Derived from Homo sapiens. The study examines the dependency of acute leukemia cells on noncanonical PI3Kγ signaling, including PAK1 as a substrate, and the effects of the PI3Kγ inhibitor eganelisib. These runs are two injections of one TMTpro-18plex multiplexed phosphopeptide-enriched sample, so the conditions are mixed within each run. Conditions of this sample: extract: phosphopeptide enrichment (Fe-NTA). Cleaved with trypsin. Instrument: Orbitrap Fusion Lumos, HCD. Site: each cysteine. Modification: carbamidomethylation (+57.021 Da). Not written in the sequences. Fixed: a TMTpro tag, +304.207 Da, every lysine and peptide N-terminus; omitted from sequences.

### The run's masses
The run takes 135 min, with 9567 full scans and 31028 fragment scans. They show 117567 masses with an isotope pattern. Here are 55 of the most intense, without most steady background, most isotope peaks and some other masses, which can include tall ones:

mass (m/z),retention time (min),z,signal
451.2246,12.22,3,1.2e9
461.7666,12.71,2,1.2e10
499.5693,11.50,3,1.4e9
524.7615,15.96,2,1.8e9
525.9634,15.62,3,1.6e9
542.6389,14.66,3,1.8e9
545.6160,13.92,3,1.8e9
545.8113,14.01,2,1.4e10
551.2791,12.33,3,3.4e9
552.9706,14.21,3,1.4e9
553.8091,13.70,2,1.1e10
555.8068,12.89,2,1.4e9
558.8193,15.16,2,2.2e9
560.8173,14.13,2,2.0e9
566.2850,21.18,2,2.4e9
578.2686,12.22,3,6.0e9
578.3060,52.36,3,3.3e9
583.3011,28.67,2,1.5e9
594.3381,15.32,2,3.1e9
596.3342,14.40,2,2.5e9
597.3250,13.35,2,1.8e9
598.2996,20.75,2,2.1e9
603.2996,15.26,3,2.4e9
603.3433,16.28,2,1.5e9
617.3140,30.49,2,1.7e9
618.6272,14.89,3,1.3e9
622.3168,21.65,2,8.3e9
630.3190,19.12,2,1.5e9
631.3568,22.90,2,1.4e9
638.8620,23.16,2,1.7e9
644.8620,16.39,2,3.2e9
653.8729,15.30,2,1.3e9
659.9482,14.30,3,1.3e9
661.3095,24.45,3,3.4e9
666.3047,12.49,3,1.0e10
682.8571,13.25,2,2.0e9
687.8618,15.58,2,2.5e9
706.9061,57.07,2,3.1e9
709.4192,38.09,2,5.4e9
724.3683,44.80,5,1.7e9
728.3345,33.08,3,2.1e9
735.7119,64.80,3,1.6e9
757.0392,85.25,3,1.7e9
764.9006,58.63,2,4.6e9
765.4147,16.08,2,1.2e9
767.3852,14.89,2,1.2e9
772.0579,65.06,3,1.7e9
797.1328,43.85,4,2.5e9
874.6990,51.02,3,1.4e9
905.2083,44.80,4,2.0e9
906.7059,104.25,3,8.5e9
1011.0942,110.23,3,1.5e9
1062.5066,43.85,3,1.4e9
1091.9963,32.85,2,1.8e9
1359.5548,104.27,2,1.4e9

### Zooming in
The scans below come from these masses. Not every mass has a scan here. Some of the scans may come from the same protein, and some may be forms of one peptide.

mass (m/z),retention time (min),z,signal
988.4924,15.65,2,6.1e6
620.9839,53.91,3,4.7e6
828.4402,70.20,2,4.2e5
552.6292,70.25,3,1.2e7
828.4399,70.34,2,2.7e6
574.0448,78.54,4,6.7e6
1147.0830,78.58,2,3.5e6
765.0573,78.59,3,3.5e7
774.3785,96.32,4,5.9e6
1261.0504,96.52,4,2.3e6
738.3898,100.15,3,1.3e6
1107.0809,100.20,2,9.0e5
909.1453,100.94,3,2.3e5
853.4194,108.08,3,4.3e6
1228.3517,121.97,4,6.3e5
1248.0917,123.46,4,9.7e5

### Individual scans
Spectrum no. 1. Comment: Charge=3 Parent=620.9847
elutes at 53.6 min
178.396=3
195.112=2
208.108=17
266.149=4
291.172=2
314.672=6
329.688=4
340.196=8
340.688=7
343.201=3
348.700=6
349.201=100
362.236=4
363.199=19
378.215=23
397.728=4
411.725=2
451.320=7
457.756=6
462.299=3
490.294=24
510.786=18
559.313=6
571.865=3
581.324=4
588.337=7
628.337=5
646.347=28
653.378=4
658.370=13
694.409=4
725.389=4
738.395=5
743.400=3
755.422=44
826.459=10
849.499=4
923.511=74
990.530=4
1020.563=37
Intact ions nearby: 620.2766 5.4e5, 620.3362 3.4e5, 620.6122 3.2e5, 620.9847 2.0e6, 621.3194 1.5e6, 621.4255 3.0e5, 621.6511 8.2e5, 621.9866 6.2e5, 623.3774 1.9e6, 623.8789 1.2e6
Best hit: GQSS[+79.9663]PPPAPPICLR, probability 0.80 or GQS[+79.9663]SPPPAPPICLR, probability 0.20
From: WD repeat-containing protein 62 (WDR62, O43379)
Matched peaks (best match): 658.370 = y5, 329.688 = y5^2, 755.422 = y6, 378.215 = y6^2, 826.459 = y7, 923.511 = y8, 1020.563 = y9, 510.786 = y9^2, 559.313 = y10^2, 362.236 = b1, 490.294 = b2, 738.395 = y6-NH3, 646.347 = b4-H3PO4, 743.400 = b5-H3PO4, 462.299 = a2, 195.112 = PP internal, 266.149 = PPA internal

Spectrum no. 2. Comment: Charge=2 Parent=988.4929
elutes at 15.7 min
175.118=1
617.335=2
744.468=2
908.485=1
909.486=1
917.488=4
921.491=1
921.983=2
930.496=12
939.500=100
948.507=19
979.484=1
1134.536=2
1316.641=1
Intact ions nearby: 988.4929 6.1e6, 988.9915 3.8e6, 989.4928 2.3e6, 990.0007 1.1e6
Best hit: TRLS[+79.9663]TASEETVQNR, probability 0.80 or T[+79.9663]RLSTASEETVQNR, probability 0.05 or anything else, probability 0.15
From: WD repeat-containing protein 62 (WDR62, O43379)
Matched peaks (best match): 175.118 = y1, 617.335 = y5, 1134.536 = y10, 1316.641 = y12-H3PO4, 744.468 = b4-H3PO4, 939.500 = prec-H3PO4^2, 979.484 = prec-H2O^2

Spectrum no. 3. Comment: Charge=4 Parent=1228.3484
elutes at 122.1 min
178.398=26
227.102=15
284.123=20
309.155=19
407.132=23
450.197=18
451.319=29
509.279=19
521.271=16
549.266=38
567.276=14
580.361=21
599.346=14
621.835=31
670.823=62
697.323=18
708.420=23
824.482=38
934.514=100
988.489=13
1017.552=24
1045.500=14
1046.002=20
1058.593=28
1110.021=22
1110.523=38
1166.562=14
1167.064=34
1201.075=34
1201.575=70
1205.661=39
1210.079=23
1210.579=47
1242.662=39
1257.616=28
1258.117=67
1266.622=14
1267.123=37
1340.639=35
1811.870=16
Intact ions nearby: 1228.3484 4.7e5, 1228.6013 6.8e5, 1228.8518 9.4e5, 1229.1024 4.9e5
Best hit: FATSLPHFPGCAGPTEDELSLPEGPSVPSSSLPQT[+79.9663]PEQEK at M+1, probability 0.90
From: WD repeat-containing protein 62 (WDR62, O43379)
Matched peaks: 451.319 = y1, 580.361 = y2, 708.420 = y3, 934.514 = y5, 1340.639 = y8, 670.823 = y8^2, 1811.870 = y13, 824.482 = b5, 1058.593 = b7, 1205.661 = b8, 1045.500 = b17^2, 1110.021 = b18^2, 1166.562 = b19^2, 1210.079 = b20^2, 1266.622 = b21^2, 1017.552 = y6-H3PO4, 509.279 = y6-H3PO4^2, 549.266 = y6-H2O^2, 1242.662 = y8-H3PO4, 621.835 = y8-H3PO4^2, 1201.075 = b20-H2O^2, 1257.616 = b21-H2O^2, 227.102 = PE internal, 284.123 = PEG internal, 407.132 = PQT[+79.9663] internal, 567.276 = PEGPSV internal, 1046.002 = b17^2 iso1, 1110.523 = b18^2 iso1, 1167.064 = b19^2 iso1, 1201.575 = b20-H2O^2 iso1, 1210.579 = b20^2 iso1, 1258.117 = b21-H2O^2 iso1, 1267.123 = b21^2 iso1

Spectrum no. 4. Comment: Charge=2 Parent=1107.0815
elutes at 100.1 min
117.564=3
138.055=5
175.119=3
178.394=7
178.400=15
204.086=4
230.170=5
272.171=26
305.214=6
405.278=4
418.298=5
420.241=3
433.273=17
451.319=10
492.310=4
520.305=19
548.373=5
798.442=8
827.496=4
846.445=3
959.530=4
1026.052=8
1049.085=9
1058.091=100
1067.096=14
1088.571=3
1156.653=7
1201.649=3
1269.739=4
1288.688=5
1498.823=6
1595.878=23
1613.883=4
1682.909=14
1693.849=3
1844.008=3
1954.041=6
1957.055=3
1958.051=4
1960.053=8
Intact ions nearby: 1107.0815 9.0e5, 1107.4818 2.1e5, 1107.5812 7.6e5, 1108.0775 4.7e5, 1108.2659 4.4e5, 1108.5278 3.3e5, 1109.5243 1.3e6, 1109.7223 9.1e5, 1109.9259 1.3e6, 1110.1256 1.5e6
Best hit: QSPPLSLEIYQTLS[+79.9663]PR, probability 0.90 or QSPPLSLEIYQT[+79.9663]LSPR, probability 0.05
From: Stromal interaction molecule 2 (STIM2, Q9P246)
Matched peaks (best match): 175.119 = y1, 272.171 = y2, 1693.849 = y14, 433.273 = b1, 520.305 = b2, 827.496 = b5, 1156.653 = b8, 1269.739 = b9, 846.445 = y7-H3PO4, 959.530 = y8-H3PO4, 1088.571 = y9-H3PO4, 1201.649 = y10-H3PO4, 1288.688 = y11-H3PO4, 1498.823 = y13-H3PO4, 1595.878 = y14-H3PO4, 798.442 = y14-H3PO4^2, 1682.909 = y15-H3PO4, 1844.008 = b14-H3PO4, 405.278 = a1, 492.310 = a2, 1058.091 = prec-H3PO4^2, 305.214 = cleaved tag

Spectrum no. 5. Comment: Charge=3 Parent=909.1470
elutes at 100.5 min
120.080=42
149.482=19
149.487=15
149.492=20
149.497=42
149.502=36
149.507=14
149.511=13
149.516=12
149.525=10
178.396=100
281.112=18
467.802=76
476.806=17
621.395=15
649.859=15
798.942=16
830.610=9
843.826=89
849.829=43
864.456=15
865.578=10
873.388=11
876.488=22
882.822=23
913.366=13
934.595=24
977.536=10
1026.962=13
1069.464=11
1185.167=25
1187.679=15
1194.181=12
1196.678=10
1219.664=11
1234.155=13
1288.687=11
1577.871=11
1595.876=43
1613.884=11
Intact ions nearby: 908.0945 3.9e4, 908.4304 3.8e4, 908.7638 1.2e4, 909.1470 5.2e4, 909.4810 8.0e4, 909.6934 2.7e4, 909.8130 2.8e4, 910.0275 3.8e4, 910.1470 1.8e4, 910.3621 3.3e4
Best hit: KQS[+79.9663]PPLS[+79.9663]LEIYQTLSPR, probability 0.90
From: Stromal interaction molecule 2 (STIM2, Q9P246)
Matched peaks: 864.456 = y7, 977.536 = y8, 1219.664 = y10, 865.578 = b2, 1288.687 = y11-H3PO4, 1595.876 = y14-H3PO4, 934.595 = b3-H3PO4, 467.802 = b3-H3PO4^2, 621.395 = b6-H3PO4^2, 876.488 = prec-H3PO4^3

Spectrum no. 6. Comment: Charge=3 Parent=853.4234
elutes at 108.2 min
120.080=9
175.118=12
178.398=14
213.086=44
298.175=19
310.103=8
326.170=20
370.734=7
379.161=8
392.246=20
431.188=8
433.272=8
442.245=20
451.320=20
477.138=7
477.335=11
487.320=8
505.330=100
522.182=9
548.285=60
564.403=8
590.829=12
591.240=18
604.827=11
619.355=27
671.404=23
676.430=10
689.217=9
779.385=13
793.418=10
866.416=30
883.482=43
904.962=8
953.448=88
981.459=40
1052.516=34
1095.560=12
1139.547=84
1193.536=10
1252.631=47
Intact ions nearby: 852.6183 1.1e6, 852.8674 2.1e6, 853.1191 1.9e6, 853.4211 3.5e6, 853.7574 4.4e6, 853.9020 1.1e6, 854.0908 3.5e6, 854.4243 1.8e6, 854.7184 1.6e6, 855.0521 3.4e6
Best hit: SLPS[+79.9663]PDPDILSVSSCPALYR, probability 0.99
From: Stromal interaction molecule 2 (STIM2, Q9P246)
Matched peaks: 175.118 = y1, 619.355 = y5, 779.385 = y6, 866.416 = y7, 953.448 = y8, 1052.516 = y9, 1139.547 = y10, 1252.631 = y11, 392.246 = b1, 505.330 = b2, 981.459 = b6, 1193.536 = b8, 487.320 = b2-H2O, 671.404 = b4-H3PO4, 883.482 = b6-H3PO4, 1095.560 = b8-H3PO4, 477.335 = a2, 213.086 = PD internal, 326.170 = PDI internal, 477.138 = PS[+79.9663]PD internal, 689.217 = PS[+79.9663]PDPD internal

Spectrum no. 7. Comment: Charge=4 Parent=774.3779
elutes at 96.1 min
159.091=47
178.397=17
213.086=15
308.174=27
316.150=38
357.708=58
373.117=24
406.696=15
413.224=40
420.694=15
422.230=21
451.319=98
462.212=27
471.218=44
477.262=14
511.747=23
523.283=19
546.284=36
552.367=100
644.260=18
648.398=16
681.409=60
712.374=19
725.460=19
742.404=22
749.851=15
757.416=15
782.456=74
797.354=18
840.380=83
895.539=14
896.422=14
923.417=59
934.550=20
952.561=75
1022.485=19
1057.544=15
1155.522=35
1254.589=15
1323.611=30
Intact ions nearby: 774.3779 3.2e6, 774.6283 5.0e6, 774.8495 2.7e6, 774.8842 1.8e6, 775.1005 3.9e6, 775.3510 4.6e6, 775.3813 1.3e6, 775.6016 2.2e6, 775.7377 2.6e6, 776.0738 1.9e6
Best hit: GDS[+79.9663]PVTVDVSWGSPDCVGLTETK, probability 0.99
From: Stromal interaction molecule 2 (STIM2, Q9P246)
Matched peaks: 451.319 = y1, 552.367 = y2, 681.409 = y3, 782.456 = y4, 895.539 = y5, 952.561 = y6, 712.374 = y10^2, 477.262 = b2, 644.260 = b3, 840.380 = b5, 1155.522 = b8, 1254.589 = b9, 934.550 = y6-H2O, 546.284 = b3-H3PO4, 742.404 = b5-H3PO4, 923.417 = b6-H2O, 1022.485 = b7-H2O, 1057.544 = b8-H3PO4, 1323.611 = b10-H2O, 213.086 = PD internal, 316.150 = TVD internal, 373.117 = PDC internal, 159.091 = imm(W)

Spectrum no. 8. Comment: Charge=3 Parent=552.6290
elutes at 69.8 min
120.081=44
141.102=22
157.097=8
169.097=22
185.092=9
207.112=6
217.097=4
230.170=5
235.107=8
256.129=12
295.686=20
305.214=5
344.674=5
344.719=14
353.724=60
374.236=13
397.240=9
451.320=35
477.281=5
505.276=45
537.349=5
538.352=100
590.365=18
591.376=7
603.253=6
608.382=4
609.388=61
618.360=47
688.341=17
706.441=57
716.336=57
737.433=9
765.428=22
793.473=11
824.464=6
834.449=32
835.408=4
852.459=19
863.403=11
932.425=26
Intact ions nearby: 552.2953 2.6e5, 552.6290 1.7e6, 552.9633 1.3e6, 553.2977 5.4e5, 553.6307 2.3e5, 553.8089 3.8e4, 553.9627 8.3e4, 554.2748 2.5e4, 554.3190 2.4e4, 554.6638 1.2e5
Best hit: S[+79.9663]MIFSPASK, probability 0.99
From: Stromal interaction molecule 2 (STIM2, Q9P246)
Matched peaks: 451.320 = y1, 538.352 = y2, 609.388 = y3, 706.441 = y4, 353.724 = y4^2, 793.473 = y5, 397.240 = y5^2, 603.253 = b2, 716.336 = b3, 863.403 = b4, 591.376 = y3-H2O, 344.719 = y4-H2O^2, 505.276 = b2-H3PO4, 618.360 = b3-H3PO4, 765.428 = b4-H3PO4, 852.459 = b5-H3PO4, 932.425 = b5-H2O, 688.341 = a3, 835.408 = a4, 141.102 = PA-CO internal, 157.097 = SP-CO internal, 169.097 = PA internal, 185.092 = SP internal, 207.112 = FS-CO internal, 217.097 = FS-H2O internal, 235.107 = FS internal, 256.129 = SPA internal, 120.081 = imm(F), 305.214 = cleaved tag

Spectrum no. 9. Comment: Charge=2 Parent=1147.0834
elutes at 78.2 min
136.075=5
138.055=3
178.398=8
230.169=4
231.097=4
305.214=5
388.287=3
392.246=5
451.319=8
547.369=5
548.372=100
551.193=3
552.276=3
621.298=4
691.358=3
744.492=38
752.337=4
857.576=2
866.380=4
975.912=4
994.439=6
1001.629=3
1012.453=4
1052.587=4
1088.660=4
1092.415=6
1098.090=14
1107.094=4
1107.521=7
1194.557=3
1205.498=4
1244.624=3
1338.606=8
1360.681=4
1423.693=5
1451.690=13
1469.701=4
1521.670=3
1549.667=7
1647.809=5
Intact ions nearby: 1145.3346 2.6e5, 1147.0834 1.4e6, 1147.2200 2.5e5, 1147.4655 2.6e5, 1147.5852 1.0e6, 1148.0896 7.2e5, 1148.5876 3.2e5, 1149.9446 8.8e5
Best hit: SCS[+79.9663]MNQLSSGIPVPK, probability 0.99
From: Stromal interaction molecule 2 (STIM2, Q9P246)
Matched peaks: 451.319 = y1, 548.372 = y2, 744.492 = y4, 857.576 = y5, 1001.629 = y7, 1088.660 = y8, 392.246 = b1, 552.276 = b2, 1092.415 = b6, 1205.498 = b7, 1549.667 = b11, 621.298 = b3-H3PO4, 752.337 = b4-H3PO4, 866.380 = b5-H3PO4, 994.439 = b6-H3PO4, 1107.521 = b7-H3PO4, 1194.557 = b8-H3PO4, 1338.606 = b10-H3PO4, 1451.690 = b11-H3PO4, 1647.809 = b13-H3PO4, 1521.670 = a11, 1098.090 = prec-H3PO4^2, 305.214 = cleaved tag

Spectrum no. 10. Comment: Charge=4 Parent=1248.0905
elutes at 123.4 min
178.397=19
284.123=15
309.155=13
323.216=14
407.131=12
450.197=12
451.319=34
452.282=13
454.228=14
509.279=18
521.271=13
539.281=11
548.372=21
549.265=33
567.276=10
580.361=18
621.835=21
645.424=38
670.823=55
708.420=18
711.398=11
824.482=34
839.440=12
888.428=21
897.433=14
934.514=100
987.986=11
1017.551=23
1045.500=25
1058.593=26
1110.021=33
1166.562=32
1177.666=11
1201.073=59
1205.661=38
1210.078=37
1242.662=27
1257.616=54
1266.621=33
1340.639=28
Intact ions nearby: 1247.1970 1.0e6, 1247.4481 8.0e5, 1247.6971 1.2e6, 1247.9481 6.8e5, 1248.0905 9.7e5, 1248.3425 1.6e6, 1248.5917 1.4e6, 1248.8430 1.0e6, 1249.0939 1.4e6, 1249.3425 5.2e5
Best hit: FATSLPHFPGCAGPTEDELSLPEGPSVPS[+79.9663]SSLPQT[+79.9663]PEQEK, probability 0.35 or FATSLPHFPGCAGPTEDELSLPEGPSVPSS[+79.9663]SLPQT[+79.9663]PEQEK, probability 0.35 or FATSLPHFPGCAGPTEDELSLPEGPSVPSSS[+79.9663]LPQT[+79.9663]PEQEK, probability 0.10 or FATSLPHFPGCAGPTEDELSLPEGPS[+79.9663]VPSSSLPQT[+79.9663]PEQEK, probability 0.05
From: WD repeat-containing protein 62 (WDR62, O43379)
Matched peaks (best match): 451.319 = y1, 580.361 = y2, 708.420 = y3, 934.514 = y5, 1340.639 = y8, 670.823 = y8^2, 452.282 = b1, 711.398 = b4, 824.482 = b5, 1058.593 = b7, 1205.661 = b8, 987.986 = b16^2, 1045.500 = b17^2, 1110.021 = b18^2, 1166.562 = b19^2, 1210.078 = b20^2, 1266.621 = b21^2, 1017.551 = y6-H3PO4, 509.279 = y6-H3PO4^2, 549.265 = y6-H2O^2, 1242.662 = y8-H3PO4, 621.835 = y8-H3PO4^2, 897.433 = y13-H3PO4^2, 1201.073 = b20-H2O^2, 1257.616 = b21-H2O^2, 1177.666 = a8, 284.123 = PEG internal, 407.131 = PQT[+79.9663] internal, 567.276 = PEGPSV internal

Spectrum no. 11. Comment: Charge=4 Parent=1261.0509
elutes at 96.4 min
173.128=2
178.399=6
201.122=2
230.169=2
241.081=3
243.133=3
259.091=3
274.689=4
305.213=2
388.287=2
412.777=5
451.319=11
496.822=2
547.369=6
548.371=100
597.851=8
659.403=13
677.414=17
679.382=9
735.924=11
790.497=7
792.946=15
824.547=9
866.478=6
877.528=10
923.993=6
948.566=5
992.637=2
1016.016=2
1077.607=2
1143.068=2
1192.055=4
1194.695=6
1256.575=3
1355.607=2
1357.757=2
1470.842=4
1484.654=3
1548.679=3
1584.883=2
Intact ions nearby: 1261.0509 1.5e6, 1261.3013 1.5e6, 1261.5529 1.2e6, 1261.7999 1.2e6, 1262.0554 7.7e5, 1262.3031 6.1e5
Best hit: SKPASDYLNFDS[+79.9663]DS[+79.9663]GQES[+79.9663]EEEGAGEDLEEEASLEPK, probability 0.95
From: Probable RNA-binding protein 19 (RBM19, Q9Y4C8)
Matched peaks: 451.319 = y1, 548.371 = y2, 274.689 = y2^2, 677.414 = y3, 790.497 = y4, 877.528 = y5, 948.566 = y6, 1077.607 = y7, 824.547 = b2, 412.777 = b2^2, 992.637 = b4, 496.822 = b4^2, 1194.695 = b6, 597.851 = b6^2, 1357.757 = b7, 679.382 = b7^2, 1470.842 = b8, 735.924 = b8^2, 1584.883 = b9, 792.946 = b9^2, 866.478 = b10^2, 923.993 = b11^2, 659.403 = y3-H2O, 1016.016 = b13-H3PO4^2, 1192.055 = b16-H3PO4^2, 1256.575 = b17-H3PO4^2, 173.128 = SL-CO internal, 201.122 = SL internal, 241.081 = EE-H2O internal, 243.133 = LE internal, 259.091 = EE internal, 305.213 = cleaved tag

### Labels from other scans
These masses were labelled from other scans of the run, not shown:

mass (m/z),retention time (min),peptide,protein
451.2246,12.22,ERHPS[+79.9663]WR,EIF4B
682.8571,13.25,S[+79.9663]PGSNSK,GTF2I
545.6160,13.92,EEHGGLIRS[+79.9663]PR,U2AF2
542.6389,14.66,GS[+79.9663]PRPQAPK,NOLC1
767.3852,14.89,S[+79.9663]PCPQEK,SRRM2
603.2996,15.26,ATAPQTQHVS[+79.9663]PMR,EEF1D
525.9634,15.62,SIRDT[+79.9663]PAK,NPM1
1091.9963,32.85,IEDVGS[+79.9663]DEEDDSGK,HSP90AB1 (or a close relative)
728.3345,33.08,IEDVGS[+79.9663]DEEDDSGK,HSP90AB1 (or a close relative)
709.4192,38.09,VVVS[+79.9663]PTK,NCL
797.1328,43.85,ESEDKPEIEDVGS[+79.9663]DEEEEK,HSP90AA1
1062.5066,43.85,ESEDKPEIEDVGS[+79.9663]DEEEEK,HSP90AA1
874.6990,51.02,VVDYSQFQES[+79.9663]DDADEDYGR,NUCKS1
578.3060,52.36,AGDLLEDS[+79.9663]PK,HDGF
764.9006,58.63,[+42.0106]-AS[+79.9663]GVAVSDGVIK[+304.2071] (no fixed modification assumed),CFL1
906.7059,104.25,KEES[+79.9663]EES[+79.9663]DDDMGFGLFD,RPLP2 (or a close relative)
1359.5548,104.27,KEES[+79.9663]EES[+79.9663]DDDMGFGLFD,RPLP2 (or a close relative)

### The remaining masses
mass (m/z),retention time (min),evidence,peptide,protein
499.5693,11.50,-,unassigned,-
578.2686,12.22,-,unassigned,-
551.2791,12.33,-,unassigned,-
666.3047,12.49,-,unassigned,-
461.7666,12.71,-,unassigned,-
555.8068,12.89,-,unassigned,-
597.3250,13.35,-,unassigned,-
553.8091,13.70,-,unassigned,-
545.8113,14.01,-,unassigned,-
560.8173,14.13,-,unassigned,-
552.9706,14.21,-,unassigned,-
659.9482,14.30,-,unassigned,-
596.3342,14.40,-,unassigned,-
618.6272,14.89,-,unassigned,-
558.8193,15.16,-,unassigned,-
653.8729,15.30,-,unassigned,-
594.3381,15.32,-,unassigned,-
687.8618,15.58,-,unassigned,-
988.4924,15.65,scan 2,TRLS[+79.9663]TASEETVQNR (site uncertain),WDR62
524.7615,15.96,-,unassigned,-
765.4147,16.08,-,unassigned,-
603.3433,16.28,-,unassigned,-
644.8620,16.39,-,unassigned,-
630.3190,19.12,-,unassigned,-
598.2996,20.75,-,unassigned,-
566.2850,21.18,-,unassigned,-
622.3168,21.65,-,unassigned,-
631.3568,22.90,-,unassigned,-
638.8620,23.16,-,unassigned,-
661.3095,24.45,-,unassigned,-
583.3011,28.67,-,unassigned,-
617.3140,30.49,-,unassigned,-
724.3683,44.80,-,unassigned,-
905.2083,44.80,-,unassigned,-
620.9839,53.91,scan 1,GQSS[+79.9663]PPPAPPICLR (site uncertain),WDR62
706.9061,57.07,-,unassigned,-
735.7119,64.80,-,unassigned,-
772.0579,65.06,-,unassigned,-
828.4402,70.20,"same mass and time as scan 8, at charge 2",S[+79.9663]MIFSPASK,STIM2
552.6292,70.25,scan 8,S[+79.9663]MIFSPASK,STIM2
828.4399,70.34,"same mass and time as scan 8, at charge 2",S[+79.9663]MIFSPASK,STIM2
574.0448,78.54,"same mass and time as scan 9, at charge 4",SCS[+79.9663]MNQLSSGIPVPK,STIM2
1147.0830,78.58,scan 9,SCS[+79.9663]MNQLSSGIPVPK,STIM2
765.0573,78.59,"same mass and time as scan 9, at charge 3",SCS[+79.9663]MNQLSSGIPVPK,STIM2
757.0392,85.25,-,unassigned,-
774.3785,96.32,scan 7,GDS[+79.9663]PVTVDVSWGSPDCVGLTETK,STIM2
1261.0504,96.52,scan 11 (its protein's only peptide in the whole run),SKPASDYLNFDS[+79.9663]DS[+79.9663]GQES[+79.9663]EEEGAGEDLEEEASLEPK,RBM19 (rests on one peptide)
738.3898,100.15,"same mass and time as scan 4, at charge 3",QSPPLSLEIYQTLS[+79.9663]PR (site uncertain),STIM2
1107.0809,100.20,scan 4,QSPPLSLEIYQTLS[+79.9663]PR (site uncertain),STIM2
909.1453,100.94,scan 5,KQS[+79.9663]PPLS[+79.9663]LEIYQTLSPR,STIM2
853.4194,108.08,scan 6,SLPS[+79.9663]PDPDILSVSSCPALYR,STIM2
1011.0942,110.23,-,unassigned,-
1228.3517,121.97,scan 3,FATSLPHFPGCAGPTEDELSLPEGPSVPSSSLPQT[+79.9663]PEQEK at M+1,WDR62
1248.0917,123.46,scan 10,FATSLPHFPGCAGPTEDELSLPEGPSVPS[+79.9663]SSLPQT[+79.9663]PEQEK (site uncertain),WDR62

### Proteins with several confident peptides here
- Scans 1, 2, 3 and 10: 3 peptides of WD repeat-containing protein 62 (WDR62, O43379). These scans cover residues 30-43, 46-59 and 1019-1058 of its 1518 residues.
- Scans 4, 5, 6, 7, 8 and 9: 6 peptides of Stromal interaction molecule 2 (STIM2, Q9P246). These scans cover residues 553-572, 607-623, 638-669 and 678-692 of its 746 residues.